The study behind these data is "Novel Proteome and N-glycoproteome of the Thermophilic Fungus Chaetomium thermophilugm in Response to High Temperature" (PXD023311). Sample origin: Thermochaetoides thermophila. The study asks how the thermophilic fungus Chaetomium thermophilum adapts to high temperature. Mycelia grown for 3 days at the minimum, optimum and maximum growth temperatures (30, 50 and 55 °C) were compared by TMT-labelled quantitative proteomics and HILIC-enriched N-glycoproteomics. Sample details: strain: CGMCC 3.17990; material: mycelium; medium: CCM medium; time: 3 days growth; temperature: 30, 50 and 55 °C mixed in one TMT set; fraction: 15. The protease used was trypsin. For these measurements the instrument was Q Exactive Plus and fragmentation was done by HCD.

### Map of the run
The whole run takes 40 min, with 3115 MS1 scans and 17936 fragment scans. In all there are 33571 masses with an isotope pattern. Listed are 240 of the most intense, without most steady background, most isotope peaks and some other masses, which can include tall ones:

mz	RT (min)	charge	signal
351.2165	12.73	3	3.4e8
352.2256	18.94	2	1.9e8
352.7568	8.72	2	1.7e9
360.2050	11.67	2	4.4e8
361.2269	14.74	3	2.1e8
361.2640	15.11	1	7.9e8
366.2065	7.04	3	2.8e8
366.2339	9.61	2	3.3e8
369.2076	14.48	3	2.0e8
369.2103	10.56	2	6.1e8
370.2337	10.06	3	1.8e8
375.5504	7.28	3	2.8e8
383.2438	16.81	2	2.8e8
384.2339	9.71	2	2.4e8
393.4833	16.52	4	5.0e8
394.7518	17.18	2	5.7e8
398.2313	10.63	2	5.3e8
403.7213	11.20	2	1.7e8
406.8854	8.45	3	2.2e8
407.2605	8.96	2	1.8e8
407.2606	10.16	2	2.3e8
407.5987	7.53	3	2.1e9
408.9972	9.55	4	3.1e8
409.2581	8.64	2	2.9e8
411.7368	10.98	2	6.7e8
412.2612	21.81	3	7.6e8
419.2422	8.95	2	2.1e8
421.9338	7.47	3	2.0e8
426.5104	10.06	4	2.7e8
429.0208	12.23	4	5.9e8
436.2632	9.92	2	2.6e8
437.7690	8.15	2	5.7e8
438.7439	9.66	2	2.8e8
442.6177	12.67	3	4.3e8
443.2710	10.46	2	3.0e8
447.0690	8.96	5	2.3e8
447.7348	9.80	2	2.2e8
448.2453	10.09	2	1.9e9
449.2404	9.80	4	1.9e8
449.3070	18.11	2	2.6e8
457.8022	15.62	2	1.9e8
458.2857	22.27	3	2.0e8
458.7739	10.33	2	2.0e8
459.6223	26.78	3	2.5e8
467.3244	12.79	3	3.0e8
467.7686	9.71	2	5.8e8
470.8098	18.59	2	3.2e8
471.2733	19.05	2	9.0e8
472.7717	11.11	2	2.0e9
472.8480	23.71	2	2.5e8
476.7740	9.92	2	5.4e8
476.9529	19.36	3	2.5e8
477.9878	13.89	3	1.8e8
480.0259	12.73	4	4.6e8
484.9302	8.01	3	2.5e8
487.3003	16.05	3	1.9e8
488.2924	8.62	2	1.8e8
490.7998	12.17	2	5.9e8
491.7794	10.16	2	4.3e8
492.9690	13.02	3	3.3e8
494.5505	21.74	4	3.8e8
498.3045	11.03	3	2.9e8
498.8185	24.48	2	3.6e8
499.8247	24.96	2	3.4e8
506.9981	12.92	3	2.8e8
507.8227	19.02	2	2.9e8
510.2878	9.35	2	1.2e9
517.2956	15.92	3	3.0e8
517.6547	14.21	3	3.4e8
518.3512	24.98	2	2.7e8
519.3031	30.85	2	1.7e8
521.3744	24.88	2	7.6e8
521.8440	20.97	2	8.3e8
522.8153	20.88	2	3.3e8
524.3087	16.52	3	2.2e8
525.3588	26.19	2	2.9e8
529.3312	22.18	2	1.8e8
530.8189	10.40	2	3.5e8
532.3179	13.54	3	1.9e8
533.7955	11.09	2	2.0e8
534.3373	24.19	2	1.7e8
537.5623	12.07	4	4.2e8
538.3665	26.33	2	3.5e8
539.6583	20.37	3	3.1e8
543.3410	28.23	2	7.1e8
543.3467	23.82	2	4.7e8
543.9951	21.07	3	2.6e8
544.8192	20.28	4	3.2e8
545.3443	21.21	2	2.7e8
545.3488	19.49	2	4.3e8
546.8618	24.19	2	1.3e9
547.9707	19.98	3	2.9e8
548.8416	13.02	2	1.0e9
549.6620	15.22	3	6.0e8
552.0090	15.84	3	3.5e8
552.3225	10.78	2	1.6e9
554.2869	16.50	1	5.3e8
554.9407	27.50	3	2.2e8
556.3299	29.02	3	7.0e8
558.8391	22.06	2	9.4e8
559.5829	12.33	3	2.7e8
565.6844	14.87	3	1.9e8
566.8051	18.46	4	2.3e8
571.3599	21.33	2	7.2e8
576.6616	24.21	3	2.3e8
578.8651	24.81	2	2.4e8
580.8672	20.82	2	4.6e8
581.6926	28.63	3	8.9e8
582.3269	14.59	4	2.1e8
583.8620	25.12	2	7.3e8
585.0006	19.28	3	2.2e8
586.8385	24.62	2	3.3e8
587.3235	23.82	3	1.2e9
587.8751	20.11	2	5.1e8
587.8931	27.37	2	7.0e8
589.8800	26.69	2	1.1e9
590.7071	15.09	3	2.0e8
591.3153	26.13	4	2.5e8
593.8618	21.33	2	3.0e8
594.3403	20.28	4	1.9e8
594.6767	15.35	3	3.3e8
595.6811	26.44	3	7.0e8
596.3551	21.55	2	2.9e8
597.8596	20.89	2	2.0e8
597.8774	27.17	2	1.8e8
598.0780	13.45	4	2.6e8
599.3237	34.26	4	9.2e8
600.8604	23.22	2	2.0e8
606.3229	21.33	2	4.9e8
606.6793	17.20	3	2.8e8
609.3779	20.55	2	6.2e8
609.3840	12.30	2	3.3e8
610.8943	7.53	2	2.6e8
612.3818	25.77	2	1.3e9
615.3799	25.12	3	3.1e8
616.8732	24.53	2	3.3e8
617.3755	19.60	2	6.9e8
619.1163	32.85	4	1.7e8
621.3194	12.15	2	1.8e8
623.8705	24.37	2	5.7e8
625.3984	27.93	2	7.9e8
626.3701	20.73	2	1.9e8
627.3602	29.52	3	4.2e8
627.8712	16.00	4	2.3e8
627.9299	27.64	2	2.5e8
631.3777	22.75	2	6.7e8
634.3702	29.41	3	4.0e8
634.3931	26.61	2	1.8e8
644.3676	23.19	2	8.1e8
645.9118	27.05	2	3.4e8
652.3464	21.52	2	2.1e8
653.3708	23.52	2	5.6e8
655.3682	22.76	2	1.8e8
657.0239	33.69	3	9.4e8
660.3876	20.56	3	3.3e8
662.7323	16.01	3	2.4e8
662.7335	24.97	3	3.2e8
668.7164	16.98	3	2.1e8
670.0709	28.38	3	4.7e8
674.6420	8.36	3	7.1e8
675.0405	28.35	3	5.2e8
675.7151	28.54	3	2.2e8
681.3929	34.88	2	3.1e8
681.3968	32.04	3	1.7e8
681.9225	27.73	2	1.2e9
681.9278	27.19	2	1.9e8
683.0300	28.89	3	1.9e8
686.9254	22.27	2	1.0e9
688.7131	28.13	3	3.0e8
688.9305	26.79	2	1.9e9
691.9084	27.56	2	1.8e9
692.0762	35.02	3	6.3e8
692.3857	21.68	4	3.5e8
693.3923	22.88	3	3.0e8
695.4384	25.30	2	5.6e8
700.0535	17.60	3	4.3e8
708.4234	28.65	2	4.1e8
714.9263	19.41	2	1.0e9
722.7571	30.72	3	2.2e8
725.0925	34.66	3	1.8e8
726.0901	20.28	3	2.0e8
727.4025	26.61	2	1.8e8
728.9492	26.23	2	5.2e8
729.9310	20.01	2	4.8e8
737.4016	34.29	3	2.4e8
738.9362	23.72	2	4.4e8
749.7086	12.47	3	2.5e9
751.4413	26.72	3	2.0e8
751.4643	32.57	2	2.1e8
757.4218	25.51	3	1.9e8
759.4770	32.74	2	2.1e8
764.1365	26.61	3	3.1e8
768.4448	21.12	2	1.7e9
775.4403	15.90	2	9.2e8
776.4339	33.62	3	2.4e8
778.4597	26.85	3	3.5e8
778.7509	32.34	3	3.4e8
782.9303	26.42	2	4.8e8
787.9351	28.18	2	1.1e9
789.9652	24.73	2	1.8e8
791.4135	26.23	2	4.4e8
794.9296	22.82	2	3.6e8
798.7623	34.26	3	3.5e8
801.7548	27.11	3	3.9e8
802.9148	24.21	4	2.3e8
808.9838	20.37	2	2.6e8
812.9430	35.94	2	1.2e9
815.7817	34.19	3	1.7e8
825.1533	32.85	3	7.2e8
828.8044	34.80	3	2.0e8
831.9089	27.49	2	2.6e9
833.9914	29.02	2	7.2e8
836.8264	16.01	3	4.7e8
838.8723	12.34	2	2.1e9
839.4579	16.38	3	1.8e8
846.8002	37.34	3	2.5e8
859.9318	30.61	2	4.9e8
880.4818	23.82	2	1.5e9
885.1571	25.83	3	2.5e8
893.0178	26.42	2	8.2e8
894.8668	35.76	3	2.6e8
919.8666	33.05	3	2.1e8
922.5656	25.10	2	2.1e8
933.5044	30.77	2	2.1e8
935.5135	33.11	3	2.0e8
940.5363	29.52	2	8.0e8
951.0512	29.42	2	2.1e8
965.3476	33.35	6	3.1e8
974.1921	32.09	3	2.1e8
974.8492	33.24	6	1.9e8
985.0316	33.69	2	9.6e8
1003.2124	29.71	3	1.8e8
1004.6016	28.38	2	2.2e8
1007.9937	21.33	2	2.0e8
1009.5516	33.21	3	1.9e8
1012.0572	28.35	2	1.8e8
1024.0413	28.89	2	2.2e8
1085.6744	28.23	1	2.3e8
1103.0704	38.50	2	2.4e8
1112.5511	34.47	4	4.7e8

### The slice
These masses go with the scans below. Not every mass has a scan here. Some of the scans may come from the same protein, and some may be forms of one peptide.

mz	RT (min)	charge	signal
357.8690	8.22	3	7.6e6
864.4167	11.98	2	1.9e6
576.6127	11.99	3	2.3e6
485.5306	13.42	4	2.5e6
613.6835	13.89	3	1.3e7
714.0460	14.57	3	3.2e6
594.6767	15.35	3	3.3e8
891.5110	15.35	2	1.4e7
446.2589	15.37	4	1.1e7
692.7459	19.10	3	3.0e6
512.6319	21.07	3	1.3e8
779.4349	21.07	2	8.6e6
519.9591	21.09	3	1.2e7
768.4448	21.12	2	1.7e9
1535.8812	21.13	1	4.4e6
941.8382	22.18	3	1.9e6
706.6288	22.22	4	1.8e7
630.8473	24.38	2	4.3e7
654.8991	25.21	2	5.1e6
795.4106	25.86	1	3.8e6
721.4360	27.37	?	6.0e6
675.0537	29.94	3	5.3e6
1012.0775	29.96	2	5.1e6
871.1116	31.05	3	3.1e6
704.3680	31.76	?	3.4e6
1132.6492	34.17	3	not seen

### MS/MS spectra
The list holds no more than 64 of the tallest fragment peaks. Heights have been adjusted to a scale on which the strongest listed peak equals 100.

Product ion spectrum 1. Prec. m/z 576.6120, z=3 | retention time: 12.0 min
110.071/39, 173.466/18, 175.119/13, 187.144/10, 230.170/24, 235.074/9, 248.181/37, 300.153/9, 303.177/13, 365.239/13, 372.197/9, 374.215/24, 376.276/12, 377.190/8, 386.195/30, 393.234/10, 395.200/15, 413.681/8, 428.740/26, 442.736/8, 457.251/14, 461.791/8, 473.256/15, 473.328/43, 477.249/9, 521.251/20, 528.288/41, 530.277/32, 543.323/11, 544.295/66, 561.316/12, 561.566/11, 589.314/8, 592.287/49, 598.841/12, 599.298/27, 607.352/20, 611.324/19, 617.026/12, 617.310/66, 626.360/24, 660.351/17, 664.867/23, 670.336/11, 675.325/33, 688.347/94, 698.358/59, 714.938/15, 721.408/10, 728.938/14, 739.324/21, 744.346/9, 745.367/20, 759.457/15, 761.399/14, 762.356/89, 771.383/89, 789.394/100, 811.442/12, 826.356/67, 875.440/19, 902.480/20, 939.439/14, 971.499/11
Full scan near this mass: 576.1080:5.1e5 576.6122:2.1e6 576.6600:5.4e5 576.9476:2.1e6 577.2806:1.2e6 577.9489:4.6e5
Assignments: 175.119 -> y1 +R | 303.177 -> y3 +GA | 374.215 -> y4 +A | 521.251 -> y5 +M[Oxidation] | 592.287 -> y6 +A | 739.324 -> y7 +M[Oxidation] | 826.356 -> y8 +S | 413.681 -> y8++ | 939.439 -> y9 +L | 473.256 -> b3 +[TMT6plex]-DGA | 530.277 -> b4 +G | 617.310 -> b5 +S | 688.347 -> b6 +A | 789.394 -> b7 +T | 902.480 -> b8 +L | 457.251 -> y5-CH4SO | 528.288 -> y6-CH4SO | 675.325 -> y7-CH4SO | 762.356 -> y8-CH4SO | 875.440 -> y9-CH4SO | 599.298 -> b5-H2O | 670.336 -> b6-H2O | 771.383 -> b7-H2O | 971.499 -> b9-H2O | 589.314 -> a5 | 660.351 -> a6 | 761.399 -> a7 | 235.074 -> SM[Oxidation] internal | 230.170 -> whole tag
Best match: [TMT6plex]-DGAGSATLSM[Oxidation]AM[Oxidation]AGAR (very high)
Source protein: Malate dehydrogenase (CTHT_0032190, G0S4Z3, Chaetomium thermophilum)

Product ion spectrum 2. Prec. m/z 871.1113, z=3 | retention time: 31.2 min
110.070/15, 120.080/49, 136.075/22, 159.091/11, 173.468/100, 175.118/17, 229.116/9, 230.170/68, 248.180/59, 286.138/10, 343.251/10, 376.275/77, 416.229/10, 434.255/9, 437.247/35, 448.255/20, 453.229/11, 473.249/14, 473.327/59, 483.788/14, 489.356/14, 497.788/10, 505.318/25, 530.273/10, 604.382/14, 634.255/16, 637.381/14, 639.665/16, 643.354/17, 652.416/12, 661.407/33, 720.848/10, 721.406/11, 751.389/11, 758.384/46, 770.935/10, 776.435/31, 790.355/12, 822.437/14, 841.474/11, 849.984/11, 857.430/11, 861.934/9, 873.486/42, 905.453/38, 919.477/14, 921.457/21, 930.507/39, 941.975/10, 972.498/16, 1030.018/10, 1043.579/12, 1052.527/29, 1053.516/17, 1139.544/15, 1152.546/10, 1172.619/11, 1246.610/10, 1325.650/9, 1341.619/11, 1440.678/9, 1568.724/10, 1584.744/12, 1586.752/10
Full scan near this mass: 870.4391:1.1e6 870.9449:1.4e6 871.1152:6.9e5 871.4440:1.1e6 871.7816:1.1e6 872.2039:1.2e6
Assignments: 376.275 -> y1 +K[TMT6plex] | 505.318 -> y2 +E | 604.382 -> y3 +V | 661.407 -> y4 +G | 776.435 -> y5 +N[Deamidated] | 873.486 -> y6 +P | 437.247 -> y6++ | 930.507 -> y7 +G | 1043.579 -> y8 +L | 1172.619 -> y9 +E | 473.249 -> b2 +[TMT6plex]-DQ | 530.273 -> b3 +G | 643.354 -> b4 +I | 758.384 -> b5 +D | 905.453 -> b6 +F | 1052.527 -> b7 +F | 1139.544 -> b8 +S | 1568.724 -> b12 | 229.116 -> ID internal | 286.138 -> GID internal | 120.080 -> immonium F | 230.170 -> whole tag
Best match: [TMT6plex]-DQGIDFFSSNVELGPN[Deamidated]GVEK[TMT6plex] (very high)
Source protein: Malate dehydrogenase (CTHT_0032190, G0S4Z3, Chaetomium thermophilum)

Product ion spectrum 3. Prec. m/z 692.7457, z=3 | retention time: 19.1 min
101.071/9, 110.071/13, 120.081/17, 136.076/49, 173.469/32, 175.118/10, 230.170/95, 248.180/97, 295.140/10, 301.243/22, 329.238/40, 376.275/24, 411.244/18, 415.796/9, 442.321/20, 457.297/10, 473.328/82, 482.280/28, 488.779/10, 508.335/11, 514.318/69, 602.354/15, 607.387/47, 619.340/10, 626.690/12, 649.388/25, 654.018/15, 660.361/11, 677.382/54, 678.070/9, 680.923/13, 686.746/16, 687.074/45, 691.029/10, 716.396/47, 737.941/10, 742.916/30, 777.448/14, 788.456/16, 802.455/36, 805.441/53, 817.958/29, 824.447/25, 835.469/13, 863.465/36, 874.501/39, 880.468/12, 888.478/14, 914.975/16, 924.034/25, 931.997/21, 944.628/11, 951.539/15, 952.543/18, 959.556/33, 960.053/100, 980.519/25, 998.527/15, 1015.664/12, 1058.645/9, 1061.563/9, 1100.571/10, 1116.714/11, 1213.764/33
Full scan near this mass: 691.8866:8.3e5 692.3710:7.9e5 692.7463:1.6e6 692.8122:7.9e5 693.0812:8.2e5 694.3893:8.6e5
Assignments: 376.275 -> y1 +K[TMT6plex] | 473.328 -> y2 +P | 415.796 -> y3++ +K[TMT6plex] | 944.628 -> y4 +N | 1015.664 -> y5 +A | 508.335 -> y5++ | 1116.714 -> y6 +T | 1213.764 -> y7 +P | 607.387 -> y7++ | 680.923 -> y8++ +F | 737.941 -> y9++ +N | 817.958 -> y10++ +C[Carbamidomethyl] | 874.501 -> y11++ +I | 329.238 -> b1 +[TMT6plex]-V | 442.321 -> b2 +I | 602.354 -> b3 +C[Carbamidomethyl] | 716.396 -> b4 +N | 863.465 -> b5 +F | 1061.563 -> b7 +PT | 802.455 -> b10++ +ANK[TMT6plex] | 301.243 -> a1 | 835.469 -> a5 | 686.746 -> precursor-H2O+++ | 687.074 -> precursor-NH3+++ | 120.081 -> immonium F | 230.170 -> whole tag
Best match: [TMT6plex]-VIC[Carbamidomethyl]NFPTANK[TMT6plex]PK[TMT6plex] (very high)
Source protein: rRNA biogenesis protein RRP5 (CTHT_0026810, G0S6T5, Chaetomium thermophilum)

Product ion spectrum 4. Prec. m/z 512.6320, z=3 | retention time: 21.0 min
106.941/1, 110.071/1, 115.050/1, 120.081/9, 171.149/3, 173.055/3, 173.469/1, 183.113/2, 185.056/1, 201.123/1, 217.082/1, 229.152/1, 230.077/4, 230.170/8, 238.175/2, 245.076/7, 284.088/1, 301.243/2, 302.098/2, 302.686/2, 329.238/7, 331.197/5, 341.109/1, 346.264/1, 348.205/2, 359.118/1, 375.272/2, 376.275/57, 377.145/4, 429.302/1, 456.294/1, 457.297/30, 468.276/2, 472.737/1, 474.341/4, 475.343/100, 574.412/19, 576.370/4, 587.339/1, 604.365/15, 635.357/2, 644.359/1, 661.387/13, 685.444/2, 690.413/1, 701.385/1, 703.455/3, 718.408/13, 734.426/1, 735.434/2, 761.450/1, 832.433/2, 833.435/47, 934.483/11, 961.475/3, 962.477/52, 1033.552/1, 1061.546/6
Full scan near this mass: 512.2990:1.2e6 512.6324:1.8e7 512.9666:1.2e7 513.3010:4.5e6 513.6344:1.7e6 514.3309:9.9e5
Assignments: 376.275 -> y1 +K[TMT6plex] | 475.343 -> y2 +V | 238.175 -> y2++ | 574.412 -> y3 +V | 703.455 -> y4 +E | 329.238 -> b1 +[TMT6plex]-V | 457.297 -> b2 +Q | 604.365 -> b3 +F | 661.387 -> b4 +G | 718.408 -> b5 +G | 833.435 -> b6 +D | 962.477 -> b7 +E | 1061.546 -> b8 +V | 685.444 -> y4-H2O | 587.339 -> b3-NH3 | 644.359 -> b4-NH3 | 701.385 -> b5-NH3 | 301.243 -> a1 | 429.302 -> a2 | 576.370 -> a3 | 690.413 -> a5 | 934.483 -> a7 | 1033.552 -> a8 | 115.050 -> GG internal | 173.055 -> GD internal | 217.082 -> DE-CO internal | 230.077 -> GGD internal | 245.076 -> DE internal | 284.088 -> GDE-H2O internal | 302.098 -> GDE internal | 359.118 -> GGDE internal | 377.145 -> FGGD internal | 120.081 -> immonium F | 230.170 -> whole tag
Best match: [TMT6plex]-VQFGGDEVVK[TMT6plex] (very high)
Source protein: Malate dehydrogenase (CTHT_0032190, G0S4Z3, Chaetomium thermophilum)

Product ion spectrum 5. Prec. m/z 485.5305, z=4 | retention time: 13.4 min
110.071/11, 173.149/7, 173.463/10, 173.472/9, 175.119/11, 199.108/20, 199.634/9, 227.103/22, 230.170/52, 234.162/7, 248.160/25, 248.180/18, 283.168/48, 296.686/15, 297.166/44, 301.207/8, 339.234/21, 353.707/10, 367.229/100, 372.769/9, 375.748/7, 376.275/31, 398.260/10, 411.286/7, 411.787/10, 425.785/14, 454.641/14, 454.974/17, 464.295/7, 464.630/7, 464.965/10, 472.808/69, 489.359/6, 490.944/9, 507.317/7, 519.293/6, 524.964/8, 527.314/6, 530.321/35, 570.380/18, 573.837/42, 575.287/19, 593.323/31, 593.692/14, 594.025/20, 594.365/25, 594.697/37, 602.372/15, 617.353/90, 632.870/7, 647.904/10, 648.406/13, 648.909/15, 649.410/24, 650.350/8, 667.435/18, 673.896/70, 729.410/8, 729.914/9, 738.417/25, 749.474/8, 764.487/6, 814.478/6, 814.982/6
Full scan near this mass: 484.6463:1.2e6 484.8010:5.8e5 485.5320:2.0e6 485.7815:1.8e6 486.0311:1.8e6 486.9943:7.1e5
Assignments: 175.119 -> y1 +R | 372.769 -> y4++ +LVK[TMT6plex] | 472.808 -> y6++ +AE | 530.321 -> y7++ +N[Deamidated] | 573.837 -> y8++ +S | 617.353 -> y9++ +S | 673.896 -> y10++ +L | 738.417 -> y11++ +E | 524.964 -> y12+++ +P | 367.229 -> b1 +[TMT6plex]-H | 593.323 -> b3 +PE | 297.166 -> b3++ | 353.707 -> b4++ +L | 464.295 -> y6-NH3++ | 729.410 -> y11-H2O++ | 339.234 -> a1 | 199.108 -> PE-CO internal | 227.103 -> PE internal | 110.071 -> immonium H | 230.170 -> whole tag | 729.914 -> y11-H2O++ isotope
Best match: [TMT6plex]-HPELSSN[Deamidated]AELVK[TMT6plex]R (very high)
Source protein: Malate dehydrogenase (CTHT_0032190, G0S4Z3, Chaetomium thermophilum)

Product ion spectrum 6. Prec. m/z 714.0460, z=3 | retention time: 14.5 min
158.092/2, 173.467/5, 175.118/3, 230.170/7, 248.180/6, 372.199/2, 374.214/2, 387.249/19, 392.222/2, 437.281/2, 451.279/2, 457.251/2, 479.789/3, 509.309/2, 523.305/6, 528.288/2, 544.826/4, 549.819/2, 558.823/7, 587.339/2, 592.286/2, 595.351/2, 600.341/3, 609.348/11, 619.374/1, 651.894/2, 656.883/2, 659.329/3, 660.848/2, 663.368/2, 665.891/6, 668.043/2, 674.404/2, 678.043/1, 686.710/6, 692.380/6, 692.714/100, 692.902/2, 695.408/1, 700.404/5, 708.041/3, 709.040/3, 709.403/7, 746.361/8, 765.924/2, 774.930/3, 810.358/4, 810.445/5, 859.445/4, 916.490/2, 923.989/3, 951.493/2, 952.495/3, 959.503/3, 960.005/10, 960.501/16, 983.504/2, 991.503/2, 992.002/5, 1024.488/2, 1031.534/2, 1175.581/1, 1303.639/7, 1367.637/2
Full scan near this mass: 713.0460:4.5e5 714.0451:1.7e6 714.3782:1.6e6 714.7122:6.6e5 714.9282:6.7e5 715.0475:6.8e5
Relative to scan 1, this peptide measures about 412.30 Da heavier. The peaks in common include scan 1's y1, y4 and y6.
Assignments: 175.118 -> y1 +R | 374.214 -> y4 +AGA | 592.286 -> y6 +AM[Oxidation] | 810.358 -> y8 +SM | 1024.488 -> y10 +TL | 1367.637 -> y15 | 387.249 -> b3++ +[TMT6plex]-AK[TMT6plex]D | 451.279 -> b5++ +GA | 479.789 -> b6++ +G | 523.305 -> b7++ +S | 558.823 -> b8++ +A | 609.348 -> b9++ +T | 665.891 -> b10++ +L | 709.403 -> b11++ +S | 774.930 -> b12++ +M | 810.445 -> b13++ +A | 983.504 -> b17++ | 158.092 -> y1-NH3 | 457.251 -> y5-CH4SO | 528.288 -> y6-CH4SO | 659.329 -> y7-CH4SO | 746.361 -> y8-CH4SO | 859.445 -> y9-CH4SO | 1031.534 -> y11-CH4SO | 1175.581 -> y13-CH4SO | 1303.639 -> y15-CH4SO | 549.819 -> b8-H2O++ | 600.341 -> b9-H2O++ | 656.883 -> b10-H2O++ | 700.404 -> b11-H2O++ | 765.924 -> b12-H2O++ | 692.714 -> precursor-CH4SO+++ | 708.041 -> precursor-H2O+++ | 230.170 -> whole tag
Best match: [TMT6plex]-AK[TMT6plex]DGAGSATLSMAM[Oxidation]AGAR (very high)
Source protein: Malate dehydrogenase (CTHT_0032190, G0S4Z3, Chaetomium thermophilum)

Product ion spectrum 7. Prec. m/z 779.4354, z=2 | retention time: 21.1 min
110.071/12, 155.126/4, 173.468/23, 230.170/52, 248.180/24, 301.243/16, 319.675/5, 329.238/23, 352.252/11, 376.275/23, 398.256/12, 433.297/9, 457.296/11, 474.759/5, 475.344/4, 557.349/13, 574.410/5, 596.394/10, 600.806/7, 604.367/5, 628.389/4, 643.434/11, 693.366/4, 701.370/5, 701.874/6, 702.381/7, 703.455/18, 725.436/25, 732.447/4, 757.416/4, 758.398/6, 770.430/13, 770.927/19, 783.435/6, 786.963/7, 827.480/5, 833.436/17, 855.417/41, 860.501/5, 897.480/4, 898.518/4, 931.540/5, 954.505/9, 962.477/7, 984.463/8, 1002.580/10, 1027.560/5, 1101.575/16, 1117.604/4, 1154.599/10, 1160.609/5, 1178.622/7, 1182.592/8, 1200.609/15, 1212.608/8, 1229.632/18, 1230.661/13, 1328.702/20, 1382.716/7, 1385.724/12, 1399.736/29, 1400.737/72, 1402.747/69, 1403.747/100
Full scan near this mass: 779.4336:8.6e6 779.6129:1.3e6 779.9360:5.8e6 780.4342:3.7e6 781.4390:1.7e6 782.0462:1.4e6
Relative to scan 4, this peptide measures about 21.98 Da heavier. Recurring here: scan 4's b1, b2, b3, y1, y2, y3 and y4. Moved by the same mass: scan 4's b6 to 855.417, b7 to 984.463.
Assignments: 376.275 -> y1 +K[TMT6plex] | 475.344 -> y2 +V | 574.410 -> y3 +V | 703.455 -> y4 +E | 897.480 -> y6 +GD[Cation:Na] | 954.505 -> y7 +G | 1101.575 -> y8 +F | 1229.632 -> y9 +Q | 329.238 -> b1 +[TMT6plex]-V | 457.296 -> b2 +Q | 604.367 -> b3 +F | 855.417 -> b6 +GGD[Cation:Na] | 984.463 -> b7 +E | 1182.592 -> b9 +VV | 1212.608 -> y9-NH3 | 301.243 -> a1 | 1154.599 -> a9 | 770.430 -> precursor-H2O++ | 770.927 -> precursor-NH3++ | 230.170 -> whole tag
Best match: [TMT6plex]-VQFGGDEVVK[TMT6plex], carrying a sodium ion in place of a proton (+21.982 Da) at an undetermined site (high)
Source protein: Malate dehydrogenase (CTHT_0032190, G0S4Z3, Chaetomium thermophilum)

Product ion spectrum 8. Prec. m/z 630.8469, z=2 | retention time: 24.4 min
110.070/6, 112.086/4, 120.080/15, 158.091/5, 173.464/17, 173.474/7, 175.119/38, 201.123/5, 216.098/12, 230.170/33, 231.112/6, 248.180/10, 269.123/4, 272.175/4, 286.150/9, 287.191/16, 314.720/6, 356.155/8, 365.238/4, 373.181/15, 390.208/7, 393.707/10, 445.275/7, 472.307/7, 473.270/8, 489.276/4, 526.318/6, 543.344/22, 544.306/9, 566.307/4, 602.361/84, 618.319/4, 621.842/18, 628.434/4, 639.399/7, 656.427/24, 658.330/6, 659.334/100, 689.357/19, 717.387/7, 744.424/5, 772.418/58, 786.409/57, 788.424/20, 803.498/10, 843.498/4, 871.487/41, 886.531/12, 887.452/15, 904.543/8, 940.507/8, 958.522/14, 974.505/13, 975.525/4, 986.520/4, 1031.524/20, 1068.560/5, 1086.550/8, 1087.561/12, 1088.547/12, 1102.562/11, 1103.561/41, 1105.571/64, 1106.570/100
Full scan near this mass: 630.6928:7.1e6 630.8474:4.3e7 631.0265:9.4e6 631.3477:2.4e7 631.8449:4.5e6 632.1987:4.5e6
Assignments: 175.119 -> y1 +R | 390.208 -> y3 +SQ | 489.276 -> y4 +V | 602.361 -> y5 +L | 717.387 -> y6 +D | 788.424 -> y7 +A | 974.505 -> y8 +W | 287.191 -> b1 +[TMT6plex]-G | 473.270 -> b2 +W | 544.306 -> b3 +A | 659.334 -> b4 +D | 772.418 -> b5 +L | 871.487 -> b6 +V | 958.522 -> b7 +S | 158.091 -> y1-NH3 | 286.150 -> y2-NH3 | 373.181 -> y3-NH3 | 940.507 -> b7-H2O | 1068.560 -> b8-H2O | 445.275 -> a2 | 744.424 -> a5 | 621.842 -> precursor-H2O++ | 216.098 -> SQ internal | 112.086 -> immonium R-NH3 | 230.170 -> whole tag
Best match: [TMT6plex]-GWADLVSQR (very high)
Source protein: Uncharacterized protein (CTHT_0070380, G0SHK7, Chaetomium thermophilum)

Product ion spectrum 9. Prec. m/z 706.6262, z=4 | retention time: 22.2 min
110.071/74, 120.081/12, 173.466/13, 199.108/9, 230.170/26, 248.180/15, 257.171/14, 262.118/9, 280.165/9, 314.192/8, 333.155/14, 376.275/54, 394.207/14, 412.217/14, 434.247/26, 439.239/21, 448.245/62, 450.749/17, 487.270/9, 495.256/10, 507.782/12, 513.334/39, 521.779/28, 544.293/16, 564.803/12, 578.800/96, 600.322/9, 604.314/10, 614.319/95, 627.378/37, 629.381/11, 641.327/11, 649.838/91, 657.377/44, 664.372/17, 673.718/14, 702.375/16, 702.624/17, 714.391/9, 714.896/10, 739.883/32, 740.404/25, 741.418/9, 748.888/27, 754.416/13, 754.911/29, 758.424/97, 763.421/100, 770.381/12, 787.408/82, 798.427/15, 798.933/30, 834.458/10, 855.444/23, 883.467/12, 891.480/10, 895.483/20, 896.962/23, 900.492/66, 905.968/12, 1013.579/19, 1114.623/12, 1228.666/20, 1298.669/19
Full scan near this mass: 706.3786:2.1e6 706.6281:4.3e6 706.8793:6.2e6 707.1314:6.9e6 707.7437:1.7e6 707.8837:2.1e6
Assignments: 376.275 -> y1 +K[TMT6plex] | 513.334 -> y2 +H | 257.171 -> y2++ | 627.378 -> y3 +N | 314.192 -> y3++ | 787.408 -> y4 +C[Carbamidomethyl] | 394.207 -> y4++ | 900.492 -> y5 +L | 450.749 -> y5++ | 1013.579 -> y6 +L | 1114.623 -> y7 +T | 1228.666 -> y8 +N | 664.372 -> y9++ +V | 714.896 -> y10++ +T | 763.421 -> y11++ +P | 798.933 -> y12++ +A | 834.458 -> y13++ +A | 891.480 -> y14++ +N | 487.270 -> b2 +[TMT6plex]-QE | 544.293 -> b3 +G | 657.377 -> b4 +I | 758.424 -> b5 +T | 895.483 -> b6 +H | 448.245 -> b6++ | 521.779 -> b7++ +F | 578.800 -> b8++ +N | 614.319 -> b9++ +A | 1298.669 -> b10 +A | 649.838 -> b10++ | 748.888 -> b12++ +PT | 798.427 -> b13++ +V | 855.444 -> b14++ +N | 905.968 -> b15++ +T | 770.381 -> y4-NH3 | 883.467 -> y5-NH3 | 754.416 -> y11-H2O++ | 754.911 -> y11-NH3++ | 439.239 -> b6-H2O++ | 641.327 -> b10-NH3++ | 739.883 -> b12-H2O++ | 896.962 -> b15-H2O++ | 629.381 -> a4 | 702.375 -> precursor-NH3++++ | 199.108 -> PT internal | 262.118 -> FN internal | 333.155 -> FNA internal | 412.217 -> PTVN internal | 110.071 -> immonium H | 120.081 -> immonium F | 230.170 -> whole tag | 702.624 -> precursor-NH3++++ isotope
Best match: [TMT6plex]-QEGITHFNAAPTVNTLLC[Carbamidomethyl]NHK[TMT6plex] (very high)
Source protein: Uncharacterized protein (CTHT_0070380, G0SHK7, Chaetomium thermophilum)

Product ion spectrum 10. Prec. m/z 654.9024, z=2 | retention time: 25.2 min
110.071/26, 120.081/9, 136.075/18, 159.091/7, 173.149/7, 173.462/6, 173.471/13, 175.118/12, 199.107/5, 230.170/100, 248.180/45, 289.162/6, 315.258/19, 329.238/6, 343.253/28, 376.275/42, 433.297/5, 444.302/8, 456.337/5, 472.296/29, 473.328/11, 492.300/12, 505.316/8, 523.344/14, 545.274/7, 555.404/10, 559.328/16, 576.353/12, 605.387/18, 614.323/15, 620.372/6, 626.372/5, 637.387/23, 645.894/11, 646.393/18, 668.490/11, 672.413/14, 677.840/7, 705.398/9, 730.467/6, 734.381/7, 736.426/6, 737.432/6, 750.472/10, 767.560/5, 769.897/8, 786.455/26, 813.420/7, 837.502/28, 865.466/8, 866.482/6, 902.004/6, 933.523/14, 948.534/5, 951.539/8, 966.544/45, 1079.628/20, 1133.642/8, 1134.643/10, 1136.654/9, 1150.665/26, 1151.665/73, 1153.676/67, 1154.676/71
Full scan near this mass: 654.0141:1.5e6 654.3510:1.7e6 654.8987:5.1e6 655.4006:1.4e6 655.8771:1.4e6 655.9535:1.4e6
Assignments: 376.275 -> y1 +K[TMT6plex] | 523.344 -> y2 +F | 637.387 -> y3 +N | 750.472 -> y4 +L | 837.502 -> y5 +S | 966.544 -> y6 +E | 343.253 -> b1 +[TMT6plex]-I | 472.296 -> b2 +E | 559.328 -> b3 +S | 672.413 -> b4 +L | 786.455 -> b5 +N | 933.523 -> b6 +F | 948.534 -> y6-H2O | 315.258 -> a1 | 444.302 -> a2 | 645.894 -> precursor-H2O++ | 120.081 -> immonium F | 230.170 -> whole tag
Best match: [TMT6plex]-IESLNFK[TMT6plex] (high)
Source protein: rRNA biogenesis protein RRP5 (CTHT_0026810, G0S6T5, Chaetomium thermophilum)

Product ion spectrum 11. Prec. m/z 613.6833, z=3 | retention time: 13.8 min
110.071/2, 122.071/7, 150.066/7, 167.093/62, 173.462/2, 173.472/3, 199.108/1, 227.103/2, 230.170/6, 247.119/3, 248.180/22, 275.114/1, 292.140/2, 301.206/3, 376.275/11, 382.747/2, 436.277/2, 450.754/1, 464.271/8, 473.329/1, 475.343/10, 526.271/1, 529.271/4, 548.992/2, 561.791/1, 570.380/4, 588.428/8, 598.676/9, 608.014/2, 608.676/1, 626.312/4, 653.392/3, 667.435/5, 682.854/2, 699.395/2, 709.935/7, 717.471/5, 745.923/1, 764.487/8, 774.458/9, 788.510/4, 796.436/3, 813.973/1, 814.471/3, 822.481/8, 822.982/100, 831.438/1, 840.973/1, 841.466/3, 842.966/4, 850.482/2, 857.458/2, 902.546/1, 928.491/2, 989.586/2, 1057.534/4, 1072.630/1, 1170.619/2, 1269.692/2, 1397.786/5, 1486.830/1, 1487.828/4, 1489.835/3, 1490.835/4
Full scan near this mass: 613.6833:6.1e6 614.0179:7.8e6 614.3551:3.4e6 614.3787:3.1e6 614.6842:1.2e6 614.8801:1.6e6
Assignments: 376.275 -> y1 +K[TMT6plex] | 475.343 -> y2 +V | 588.428 -> y3 +L | 717.471 -> y4 +E | 788.510 -> y5 +A | 902.546 -> y6 +N | 989.586 -> y7 +S | 526.271 -> b7++ | 561.791 -> b8++ +A | 626.312 -> b9++ +E | 682.854 -> b10++ +L | 1397.786 -> y11-H2O | 699.395 -> y11-H2O++ | 608.014 -> precursor-NH3+++ | 110.071 -> immonium H | 230.170 -> whole tag
Best match: [TMT6plex]-H[Carbamidomethyl]PELSSNAELVK[TMT6plex] (low); or [TMT6plex]-HPE[Carbamidomethyl]LSSNAELVK[TMT6plex] (very low)
The site of the modification is ambiguous.
Source protein: Malate dehydrogenase (CTHT_0032190, G0S4Z3, Chaetomium thermophilum), if the peptide is right

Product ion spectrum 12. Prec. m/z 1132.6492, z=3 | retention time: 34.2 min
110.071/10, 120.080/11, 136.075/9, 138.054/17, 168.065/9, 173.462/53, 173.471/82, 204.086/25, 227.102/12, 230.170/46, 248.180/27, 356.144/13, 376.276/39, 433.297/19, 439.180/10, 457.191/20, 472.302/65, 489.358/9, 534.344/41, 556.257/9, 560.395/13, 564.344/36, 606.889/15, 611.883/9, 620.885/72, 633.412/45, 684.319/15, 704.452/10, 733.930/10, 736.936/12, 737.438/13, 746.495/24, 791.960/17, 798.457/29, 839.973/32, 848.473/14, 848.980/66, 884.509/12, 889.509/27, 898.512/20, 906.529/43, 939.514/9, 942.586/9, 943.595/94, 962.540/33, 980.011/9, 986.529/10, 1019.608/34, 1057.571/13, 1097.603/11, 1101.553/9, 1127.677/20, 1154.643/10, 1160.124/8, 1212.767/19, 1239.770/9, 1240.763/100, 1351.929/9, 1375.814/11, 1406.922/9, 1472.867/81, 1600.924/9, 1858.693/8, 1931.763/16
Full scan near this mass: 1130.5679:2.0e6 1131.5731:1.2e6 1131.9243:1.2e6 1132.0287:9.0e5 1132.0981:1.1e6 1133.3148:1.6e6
Assignments: 376.276 -> y1 +K[TMT6plex] | 433.297 -> y2 +G | 534.344 -> y3 +T | 633.412 -> y4 +V | 746.495 -> y5 +I | 906.529 -> y6 +C[Carbamidomethyl] | 1019.608 -> y7 +L | 1375.814 -> y11 | 1472.867 -> y12 +P | 736.936 -> y12++ | 1600.924 -> y13 +Q | 943.595 -> b4 | 472.302 -> b4++ | 1127.677 -> b6 +PS | 564.344 -> b6++ | 1240.763 -> b7 +I | 620.885 -> b7++ | 733.930 -> b9++ +PE | 798.457 -> b10++ +E | 848.980 -> b11++ +T | 898.512 -> b12++ +V | 962.540 -> b13++ +Q | 791.960 -> y13-H2O++ | 611.883 -> b7-H2O++ | 839.973 -> b11-H2O++ | 1212.767 -> a7 | 227.102 -> PE internal | 356.144 -> PEE internal | 457.191 -> PEET internal | 556.257 -> PEETV internal | 684.319 -> PEETVQ internal | 230.170 -> whole tag | 737.438 -> y12++ isotope
Best match: [TMT6plex]-K[TMT6plex]QLDPSIPEETVQPGSVLLC[Carbamidomethyl]IVTGK[TMT6plex] (very high)
Source protein: rRNA biogenesis protein RRP5 (CTHT_0026810, G0S6T5, Chaetomium thermophilum)

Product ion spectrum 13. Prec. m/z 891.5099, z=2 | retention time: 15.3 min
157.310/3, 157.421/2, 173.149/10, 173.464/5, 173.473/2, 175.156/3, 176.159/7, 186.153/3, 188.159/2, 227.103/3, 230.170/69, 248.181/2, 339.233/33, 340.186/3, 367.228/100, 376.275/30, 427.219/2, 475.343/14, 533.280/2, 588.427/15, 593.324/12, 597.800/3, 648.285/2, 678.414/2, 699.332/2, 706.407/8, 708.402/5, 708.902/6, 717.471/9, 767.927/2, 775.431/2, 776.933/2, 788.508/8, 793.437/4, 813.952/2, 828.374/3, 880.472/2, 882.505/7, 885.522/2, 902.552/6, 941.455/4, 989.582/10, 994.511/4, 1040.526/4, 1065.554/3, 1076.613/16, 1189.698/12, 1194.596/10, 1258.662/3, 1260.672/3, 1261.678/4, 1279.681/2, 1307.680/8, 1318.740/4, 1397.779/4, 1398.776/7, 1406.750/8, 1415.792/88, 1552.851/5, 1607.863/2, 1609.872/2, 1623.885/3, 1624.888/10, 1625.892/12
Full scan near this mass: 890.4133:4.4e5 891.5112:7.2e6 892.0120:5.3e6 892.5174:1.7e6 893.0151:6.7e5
Assignments: 376.275 -> y1 +K[TMT6plex] | 475.343 -> y2 +V | 588.427 -> y3 +L | 717.471 -> y4 +E | 788.508 -> y5 +A | 902.552 -> y6 +N | 989.582 -> y7 +S | 1076.613 -> y8 +S | 1189.698 -> y9 +L | 1318.740 -> y10 +E | 1415.792 -> y11 +P | 708.402 -> y11++ | 367.228 -> b1 +[TMT6plex]-H | 593.324 -> b3 +PE | 706.407 -> b4 +L | 793.437 -> b5 +S | 880.472 -> b6 +S | 994.511 -> b7 +N | 1065.554 -> b8 +A | 533.280 -> b8++ | 1194.596 -> b9 +E | 597.800 -> b9++ | 1307.680 -> b10 +L | 1406.750 -> b11 +V | 885.522 -> y6-NH3 | 1397.779 -> y11-H2O | 1398.776 -> y11-NH3 | 775.431 -> b5-H2O | 339.233 -> a1 | 678.414 -> a4 | 1279.681 -> a10 | 882.505 -> precursor-H2O++ | 227.103 -> PE internal | 340.186 -> PEL internal | 427.219 -> PELS internal | 230.170 -> whole tag | 708.902 -> y11++ isotope
Best match: [TMT6plex]-HPELSSNAELVK[TMT6plex] (very high)
Source protein: Malate dehydrogenase (CTHT_0032190, G0S4Z3, Chaetomium thermophilum)

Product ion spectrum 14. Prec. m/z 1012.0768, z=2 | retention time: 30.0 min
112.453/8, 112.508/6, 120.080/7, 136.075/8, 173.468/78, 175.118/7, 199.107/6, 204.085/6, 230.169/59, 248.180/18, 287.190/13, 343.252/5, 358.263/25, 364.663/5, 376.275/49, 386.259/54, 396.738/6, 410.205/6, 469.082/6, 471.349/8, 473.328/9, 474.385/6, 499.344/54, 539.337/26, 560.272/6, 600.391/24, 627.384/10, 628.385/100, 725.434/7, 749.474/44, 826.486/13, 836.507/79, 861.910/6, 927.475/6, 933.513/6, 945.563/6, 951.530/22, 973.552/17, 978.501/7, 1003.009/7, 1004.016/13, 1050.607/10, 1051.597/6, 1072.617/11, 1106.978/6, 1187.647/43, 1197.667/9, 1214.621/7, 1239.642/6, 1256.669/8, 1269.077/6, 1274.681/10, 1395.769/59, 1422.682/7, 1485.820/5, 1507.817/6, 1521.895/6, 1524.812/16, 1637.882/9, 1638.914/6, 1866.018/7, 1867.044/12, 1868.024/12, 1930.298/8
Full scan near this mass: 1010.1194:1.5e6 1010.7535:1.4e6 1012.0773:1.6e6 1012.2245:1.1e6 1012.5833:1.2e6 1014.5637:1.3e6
Assignments: 376.275 -> y1 +K[TMT6plex] | 539.337 -> y2 +Y | 749.474 -> y4 +PL | 836.507 -> y5 +S | 951.530 -> y6 +D | 1050.607 -> y7 +V | 1197.667 -> y8 +F | 1395.769 -> y10 +PT | 1524.812 -> y11 +E | 1637.882 -> y12 +I | 287.190 -> b1 +[TMT6plex]-G | 386.259 -> b2 +V | 499.344 -> b3 +I | 628.385 -> b4 +E | 725.434 -> b5 +P | 826.486 -> b6 +T | 973.552 -> b7 +F | 1072.617 -> b8 +V | 1187.647 -> b9 +D | 1274.681 -> b10 +S | 933.513 -> y6-H2O | 1256.669 -> b10-H2O | 358.263 -> a2 | 471.349 -> a3 | 600.391 -> a4 | 945.563 -> a7 | 199.107 -> PT internal | 560.272 -> PTFVD internal | 120.080 -> immonium F | 136.075 -> immonium Y | 230.169 -> whole tag
Best match: [TMT6plex]-GVIEPTFVDSPLYK[TMT6plex] (very high)
Source protein: Malate dehydrogenase (CTHT_0032190, G0S4Z3, Chaetomium thermophilum)

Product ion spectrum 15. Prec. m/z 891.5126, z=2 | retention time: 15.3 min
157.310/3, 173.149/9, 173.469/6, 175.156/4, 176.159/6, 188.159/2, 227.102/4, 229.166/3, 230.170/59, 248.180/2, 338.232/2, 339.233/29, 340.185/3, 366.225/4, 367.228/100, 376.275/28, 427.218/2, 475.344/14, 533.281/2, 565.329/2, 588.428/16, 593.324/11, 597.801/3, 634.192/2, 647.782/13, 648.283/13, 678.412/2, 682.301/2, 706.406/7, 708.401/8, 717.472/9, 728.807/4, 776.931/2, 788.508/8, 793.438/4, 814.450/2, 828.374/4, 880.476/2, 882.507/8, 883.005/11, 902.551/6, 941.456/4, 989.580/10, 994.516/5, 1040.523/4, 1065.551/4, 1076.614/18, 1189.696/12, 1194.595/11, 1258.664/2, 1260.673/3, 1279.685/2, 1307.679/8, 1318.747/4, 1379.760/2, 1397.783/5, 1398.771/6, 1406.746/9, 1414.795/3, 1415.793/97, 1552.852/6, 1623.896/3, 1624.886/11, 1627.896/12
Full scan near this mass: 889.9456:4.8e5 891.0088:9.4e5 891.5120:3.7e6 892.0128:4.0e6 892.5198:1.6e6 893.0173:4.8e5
Same precursor as scan 13 and at about the same time. The peaks in common include that scan's y5, y6, y7, y8, y9, y10, y11 and y11++.
Assignments: 376.275 -> y1 +K[TMT6plex] | 475.344 -> y2 +V | 588.428 -> y3 +L | 717.472 -> y4 +E | 788.508 -> y5 +A | 902.551 -> y6 +N | 989.580 -> y7 +S | 1076.614 -> y8 +S | 1189.696 -> y9 +L | 1318.747 -> y10 +E | 1415.793 -> y11 +P | 708.401 -> y11++ | 367.228 -> b1 +[TMT6plex]-H | 593.324 -> b3 +PE | 706.406 -> b4 +L | 793.438 -> b5 +S | 880.476 -> b6 +S | 994.516 -> b7 +N | 1065.551 -> b8 +A | 533.281 -> b8++ | 1194.595 -> b9 +E | 597.801 -> b9++ | 1307.679 -> b10 +L | 1406.746 -> b11 +V | 1397.783 -> y11-H2O | 1398.771 -> y11-NH3 | 339.233 -> a1 | 565.329 -> a3 | 678.412 -> a4 | 1279.685 -> a10 | 882.507 -> precursor-H2O++ | 883.005 -> precursor-NH3++ | 227.102 -> PE internal | 340.185 -> PEL internal | 427.218 -> PELS internal | 230.170 -> whole tag
Best match: [TMT6plex]-HPELSSNAELVK[TMT6plex] (very high)
Source protein: Malate dehydrogenase (CTHT_0032190, G0S4Z3, Chaetomium thermophilum)

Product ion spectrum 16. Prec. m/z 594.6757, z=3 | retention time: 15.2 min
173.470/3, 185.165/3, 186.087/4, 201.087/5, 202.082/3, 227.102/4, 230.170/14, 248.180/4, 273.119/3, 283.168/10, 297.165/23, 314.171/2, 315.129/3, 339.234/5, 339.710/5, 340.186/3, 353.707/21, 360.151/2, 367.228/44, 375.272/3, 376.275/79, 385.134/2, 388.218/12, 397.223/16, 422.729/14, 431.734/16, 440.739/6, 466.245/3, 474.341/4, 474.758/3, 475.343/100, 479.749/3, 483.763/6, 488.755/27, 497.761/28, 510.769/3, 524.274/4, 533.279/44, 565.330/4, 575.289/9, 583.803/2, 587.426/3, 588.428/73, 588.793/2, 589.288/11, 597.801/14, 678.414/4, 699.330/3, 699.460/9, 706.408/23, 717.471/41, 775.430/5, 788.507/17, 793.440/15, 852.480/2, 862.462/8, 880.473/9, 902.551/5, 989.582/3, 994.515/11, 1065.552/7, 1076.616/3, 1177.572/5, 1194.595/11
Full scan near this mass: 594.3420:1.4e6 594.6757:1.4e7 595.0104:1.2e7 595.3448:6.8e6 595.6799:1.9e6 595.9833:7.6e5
Same neutral mass as scan 13, in a different charge state and at about the same time. Shared peaks include that scan's y1, y2, y3, y4, y5, y6, y7 and y8.
Assignments: 376.275 -> y1 +K[TMT6plex] | 475.343 -> y2 +V | 588.428 -> y3 +L | 717.471 -> y4 +E | 788.507 -> y5 +A | 902.551 -> y6 +N | 989.582 -> y7 +S | 1076.616 -> y8 +S | 367.228 -> b1 +[TMT6plex]-H | 297.165 -> b3++ +PE | 706.408 -> b4 +L | 353.707 -> b4++ | 793.440 -> b5 +S | 397.223 -> b5++ | 880.473 -> b6 +S | 440.739 -> b6++ | 994.515 -> b7 +N | 497.761 -> b7++ | 1065.552 -> b8 +A | 533.279 -> b8++ | 1194.595 -> b9 +E | 597.801 -> b9++ | 699.460 -> y4-H2O | 775.430 -> b5-H2O | 388.218 -> b5-H2O++ | 862.462 -> b6-H2O | 431.734 -> b6-H2O++ | 488.755 -> b7-H2O++ | 524.274 -> b8-H2O++ | 1177.572 -> b9-NH3 | 588.793 -> b9-H2O++ | 589.288 -> b9-NH3++ | 339.234 -> a1 | 565.330 -> a3 | 678.414 -> a4 | 852.480 -> a6 | 186.087 -> NA internal | 201.087 -> AE internal | 202.082 -> SN internal | 227.102 -> PE internal | 273.119 -> SNA internal | 314.171 -> AEL internal | 315.129 -> NAE internal | 340.186 -> PEL internal | 360.151 -> SSNA internal | 230.170 -> whole tag
Best match: [TMT6plex]-HPELSSNAELVK[TMT6plex] (very high)
Source protein: Malate dehydrogenase (CTHT_0032190, G0S4Z3, Chaetomium thermophilum)

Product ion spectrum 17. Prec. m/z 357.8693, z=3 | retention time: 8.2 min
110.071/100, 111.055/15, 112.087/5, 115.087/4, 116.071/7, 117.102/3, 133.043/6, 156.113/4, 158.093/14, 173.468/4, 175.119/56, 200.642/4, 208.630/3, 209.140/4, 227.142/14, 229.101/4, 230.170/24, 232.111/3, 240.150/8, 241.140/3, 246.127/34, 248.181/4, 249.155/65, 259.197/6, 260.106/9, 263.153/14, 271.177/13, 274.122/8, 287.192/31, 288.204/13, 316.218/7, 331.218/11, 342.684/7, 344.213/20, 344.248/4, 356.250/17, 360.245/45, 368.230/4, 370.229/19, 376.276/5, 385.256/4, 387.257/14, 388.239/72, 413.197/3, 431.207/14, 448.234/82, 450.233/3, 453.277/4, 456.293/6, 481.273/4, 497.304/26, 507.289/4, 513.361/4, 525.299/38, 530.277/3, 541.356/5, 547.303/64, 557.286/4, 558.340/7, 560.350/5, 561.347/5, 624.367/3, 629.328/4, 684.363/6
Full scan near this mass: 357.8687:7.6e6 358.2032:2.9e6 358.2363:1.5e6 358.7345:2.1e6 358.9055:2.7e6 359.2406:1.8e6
Assignments: 175.119 -> y1 +R | 288.204 -> y2 +L | 448.234 -> y3 +C[Carbamidomethyl] | 547.303 -> y4 +V | 684.363 -> y5 +H | 342.684 -> y5++ | 287.192 -> b1 +[TMT6plex]-G | 388.239 -> b2 +T | 525.299 -> b3 +H | 263.153 -> b3++ | 624.367 -> b4 +V | 158.093 -> y1-NH3 | 271.177 -> y2-NH3 | 431.207 -> y3-NH3 | 530.277 -> y4-NH3 | 370.229 -> b2-H2O | 507.289 -> b3-H2O | 259.197 -> a1 | 360.245 -> a2 | 497.304 -> a3 | 232.111 -> VC[Carbamidomethyl]-CO internal | 246.127 -> C[Carbamidomethyl]L-CO internal | 260.106 -> VC[Carbamidomethyl] internal | 274.122 -> C[Carbamidomethyl]L internal | 110.071 -> immonium H | 112.087 -> immonium R-NH3 | 133.043 -> immonium C(cam) | 230.170 -> whole tag
Best match: [TMT6plex]-GTHVC[Carbamidomethyl]LR (very high)
Source protein: Uncharacterized protein (CTHT_0070380, G0SHK7, Chaetomium thermophilum)

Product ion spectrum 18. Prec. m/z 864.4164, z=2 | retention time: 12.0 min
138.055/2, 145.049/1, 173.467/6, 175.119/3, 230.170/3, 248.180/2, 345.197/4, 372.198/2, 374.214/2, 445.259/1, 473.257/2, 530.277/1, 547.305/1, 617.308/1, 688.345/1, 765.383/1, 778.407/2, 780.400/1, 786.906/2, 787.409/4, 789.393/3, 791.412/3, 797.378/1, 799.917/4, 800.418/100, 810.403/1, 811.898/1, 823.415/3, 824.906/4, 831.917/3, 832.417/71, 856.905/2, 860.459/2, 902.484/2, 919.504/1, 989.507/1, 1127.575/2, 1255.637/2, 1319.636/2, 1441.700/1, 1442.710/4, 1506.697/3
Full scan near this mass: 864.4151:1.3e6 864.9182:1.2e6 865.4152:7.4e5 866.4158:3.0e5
The same neutral mass as scan 1, at another charge and at about the same time. The peaks in common include that scan's b3, b4, b5, b6, b7, b8, y1 and y4.
Assignments: 175.119 -> y1 +R | 374.214 -> y4 +AGA | 345.197 -> b1 +[TMT6plex]-D | 473.257 -> b3 +GA | 530.277 -> b4 +G | 617.308 -> b5 +S | 688.345 -> b6 +A | 789.393 -> b7 +T | 902.484 -> b8 +L | 989.507 -> b9 +S | 1319.636 -> y15-CH4SO | 445.259 -> a3 | 832.417 -> precursor-CH4SO++ | 230.170 -> whole tag
Best match: [TMT6plex]-DGAGSATLSM[Oxidation]AM[Oxidation]AGAR (high)
Source protein: Malate dehydrogenase (CTHT_0032190, G0S4Z3, Chaetomium thermophilum)

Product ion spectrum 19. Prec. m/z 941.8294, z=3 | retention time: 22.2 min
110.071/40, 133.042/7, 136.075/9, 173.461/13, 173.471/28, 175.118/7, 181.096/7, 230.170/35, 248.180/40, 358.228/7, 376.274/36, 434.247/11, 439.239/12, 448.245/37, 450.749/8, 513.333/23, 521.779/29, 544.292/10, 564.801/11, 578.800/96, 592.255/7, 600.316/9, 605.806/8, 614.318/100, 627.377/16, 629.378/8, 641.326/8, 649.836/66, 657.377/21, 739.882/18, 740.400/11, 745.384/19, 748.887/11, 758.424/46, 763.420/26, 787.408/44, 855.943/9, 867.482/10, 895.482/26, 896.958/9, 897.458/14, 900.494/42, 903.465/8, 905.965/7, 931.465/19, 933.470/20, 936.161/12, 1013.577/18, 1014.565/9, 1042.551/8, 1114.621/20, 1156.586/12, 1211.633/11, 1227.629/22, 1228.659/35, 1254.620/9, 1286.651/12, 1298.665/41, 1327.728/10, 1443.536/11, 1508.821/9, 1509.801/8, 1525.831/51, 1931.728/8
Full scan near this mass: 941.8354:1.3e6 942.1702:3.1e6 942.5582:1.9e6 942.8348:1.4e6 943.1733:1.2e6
The same neutral mass as scan 9, at another charge and at about the same time. Recurring here: scan 9's y3, y4, y5, y5++, y6, y7, y8 and y11++.
Assignments: 376.274 -> y1 +K[TMT6plex] | 513.333 -> y2 +H | 627.377 -> y3 +N | 787.408 -> y4 +C[Carbamidomethyl] | 900.494 -> y5 +L | 450.749 -> y5++ | 1013.577 -> y6 +L | 1114.621 -> y7 +T | 1228.659 -> y8 +N | 1327.728 -> y9 +V | 1525.831 -> y11 +PT | 763.420 -> y11++ | 358.228 -> b1 +[TMT6plex]-Q | 544.292 -> b3 +EG | 657.377 -> b4 +I | 758.424 -> b5 +T | 895.482 -> b6 +H | 448.245 -> b6++ | 1042.551 -> b7 +F | 521.779 -> b7++ | 1156.586 -> b8 +N | 578.800 -> b8++ | 1227.629 -> b9 +A | 614.318 -> b9++ | 1298.665 -> b10 +A | 649.836 -> b10++ | 748.887 -> b12++ +PT | 905.965 -> b15++ +VNT | 1211.633 -> y8-NH3 | 439.239 -> b6-H2O++ | 605.806 -> b9-NH3++ | 641.326 -> b10-NH3++ | 739.882 -> b12-H2O++ | 896.958 -> b15-H2O++ | 897.458 -> b15-NH3++ | 629.378 -> a4 | 867.482 -> a6 | 936.161 -> precursor-NH3+++ | 110.071 -> immonium H | 133.042 -> immonium C(cam) | 230.170 -> whole tag
Best match: [TMT6plex]-QEGITHFNAAPTVNTLLC[Carbamidomethyl]NHK[TMT6plex] (high)
Source protein: Uncharacterized protein (CTHT_0070380, G0SHK7, Chaetomium thermophilum)

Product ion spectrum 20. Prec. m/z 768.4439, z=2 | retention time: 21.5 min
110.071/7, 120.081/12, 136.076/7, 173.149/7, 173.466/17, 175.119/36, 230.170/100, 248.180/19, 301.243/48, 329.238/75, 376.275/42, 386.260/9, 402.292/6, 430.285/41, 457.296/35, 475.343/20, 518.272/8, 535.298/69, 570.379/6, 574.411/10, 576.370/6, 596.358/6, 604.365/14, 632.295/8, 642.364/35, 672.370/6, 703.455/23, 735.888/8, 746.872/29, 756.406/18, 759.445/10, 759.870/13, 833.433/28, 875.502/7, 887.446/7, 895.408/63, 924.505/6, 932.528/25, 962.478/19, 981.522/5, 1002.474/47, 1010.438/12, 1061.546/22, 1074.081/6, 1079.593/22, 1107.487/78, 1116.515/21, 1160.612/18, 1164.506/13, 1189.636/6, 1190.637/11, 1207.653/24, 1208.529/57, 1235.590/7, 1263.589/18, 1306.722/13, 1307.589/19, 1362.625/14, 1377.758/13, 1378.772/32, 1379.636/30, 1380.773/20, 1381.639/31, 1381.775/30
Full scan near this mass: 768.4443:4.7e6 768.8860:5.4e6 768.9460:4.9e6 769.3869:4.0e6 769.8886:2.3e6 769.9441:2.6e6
The same neutral mass as scan 4, at another charge and at about the same time. The peaks in common include scan 4's b3, b6, b7, b8, y1, y2, y3 and y4.
Assignments: 376.275 -> y1 +K[TMT6plex] | 475.343 -> y2 +V | 574.411 -> y3 +V | 703.455 -> y4 +E | 875.502 -> y6 +GD | 932.528 -> y7 +G | 1079.593 -> y8 +F | 1207.653 -> y9 +Q | 329.238 -> b1 +[TMT6plex]-V | 457.296 -> b2 +Q | 604.365 -> b3 +F | 833.433 -> b6 +GGD | 962.478 -> b7 +E | 1061.546 -> b8 +V | 1160.612 -> b9 +V | 1189.636 -> y9-H2O | 301.243 -> a1 | 576.370 -> a3 | 759.445 -> precursor-H2O++ | 120.081 -> immonium F | 230.170 -> whole tag
Best match: [TMT6plex]-VQFGGDEVVK[TMT6plex] (very high)
Source protein: Malate dehydrogenase (CTHT_0032190, G0S4Z3, Chaetomium thermophilum)

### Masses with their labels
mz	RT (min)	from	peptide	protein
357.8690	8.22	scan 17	[TMT6plex]-GTHVC[Carbamidomethyl]LR	Uncharacterized protein (G0SHK7)
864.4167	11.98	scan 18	[TMT6plex]-DGAGSATLSM[Oxidation]AM[Oxidation]AGAR	Malate dehydrogenase (G0S4Z3)
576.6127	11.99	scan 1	[TMT6plex]-DGAGSATLSM[Oxidation]AM[Oxidation]AGAR	Malate dehydrogenase (G0S4Z3)
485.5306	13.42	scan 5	[TMT6plex]-HPELSSN[Deamidated]AELVK[TMT6plex]R	Malate dehydrogenase (G0S4Z3)
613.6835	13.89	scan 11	[TMT6plex]-H[Carbamidomethyl]PELSSNAELVK[TMT6plex] (uncertain)	Malate dehydrogenase (G0S4Z3), if the peptide is right
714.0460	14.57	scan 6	[TMT6plex]-AK[TMT6plex]DGAGSATLSMAM[Oxidation]AGAR	Malate dehydrogenase (G0S4Z3)
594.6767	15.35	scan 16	[TMT6plex]-HPELSSNAELVK[TMT6plex]	Malate dehydrogenase (G0S4Z3)
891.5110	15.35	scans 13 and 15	[TMT6plex]-HPELSSNAELVK[TMT6plex]	Malate dehydrogenase (G0S4Z3)
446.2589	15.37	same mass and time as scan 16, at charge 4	[TMT6plex]-HPELSSNAELVK[TMT6plex]	Malate dehydrogenase (G0S4Z3)
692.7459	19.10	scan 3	[TMT6plex]-VIC[Carbamidomethyl]NFPTANK[TMT6plex]PK[TMT6plex]	rRNA biogenesis protein RRP5 (G0S6T5)
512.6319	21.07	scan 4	[TMT6plex]-VQFGGDEVVK[TMT6plex]	Malate dehydrogenase (G0S4Z3)
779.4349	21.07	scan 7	[TMT6plex]-VQFGGDEVVK[TMT6plex] + a sodium ion in place of a proton (+21.982 Da) (site open)	Malate dehydrogenase (G0S4Z3)
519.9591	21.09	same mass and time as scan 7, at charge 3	[TMT6plex]-VQFGGDEVVK[TMT6plex] + a sodium ion in place of a proton (+21.982 Da) (site open)	Malate dehydrogenase (G0S4Z3)
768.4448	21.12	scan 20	[TMT6plex]-VQFGGDEVVK[TMT6plex]	Malate dehydrogenase (G0S4Z3)
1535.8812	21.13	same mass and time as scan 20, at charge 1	[TMT6plex]-VQFGGDEVVK[TMT6plex]	Malate dehydrogenase (G0S4Z3)
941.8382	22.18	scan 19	[TMT6plex]-QEGITHFNAAPTVNTLLC[Carbamidomethyl]NHK[TMT6plex]	Uncharacterized protein (G0SHK7)
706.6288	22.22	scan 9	[TMT6plex]-QEGITHFNAAPTVNTLLC[Carbamidomethyl]NHK[TMT6plex]	Uncharacterized protein (G0SHK7)
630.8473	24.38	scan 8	[TMT6plex]-GWADLVSQR	Uncharacterized protein (G0SHK7)
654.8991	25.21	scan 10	[TMT6plex]-IESLNFK[TMT6plex]	rRNA biogenesis protein RRP5 (G0S6T5)
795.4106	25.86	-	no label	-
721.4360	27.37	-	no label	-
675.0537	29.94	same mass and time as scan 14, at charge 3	[TMT6plex]-GVIEPTFVDSPLYK[TMT6plex]	Malate dehydrogenase (G0S4Z3)
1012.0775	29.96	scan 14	[TMT6plex]-GVIEPTFVDSPLYK[TMT6plex]	Malate dehydrogenase (G0S4Z3)
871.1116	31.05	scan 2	[TMT6plex]-DQGIDFFSSNVELGPN[Deamidated]GVEK[TMT6plex]	Malate dehydrogenase (G0S4Z3)
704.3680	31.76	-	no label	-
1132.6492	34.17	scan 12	[TMT6plex]-K[TMT6plex]QLDPSIPEETVQPGSVLLC[Carbamidomethyl]IVTGK[TMT6plex]	rRNA biogenesis protein RRP5 (G0S6T5)

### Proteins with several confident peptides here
- Scans 1, 2, 4, 5, 6, 7, 13, 14, 15, 16, 18 and 20: 7 peptides of Malate dehydrogenase (CTHT_0032190, G0S4Z3, Chaetomium thermophilum). These scans cover residues 210-250 and 264-297 of its 336 residues. Scan 11 may belong here too.
- Scans 3, 10 and 12: 3 peptides of rRNA biogenesis protein RRP5 (CTHT_0026810, G0S6T5, Chaetomium thermophilum). These scans cover residues 129-135, 290-314 and 404-415 of its 1796 residues.
- Scans 8, 9, 17 and 19: 3 peptides of Uncharacterized protein (CTHT_0070380, G0SHK7, Chaetomium thermophilum). These scans cover residues 193-201, 276-282 and 295-315 of its 582 residues.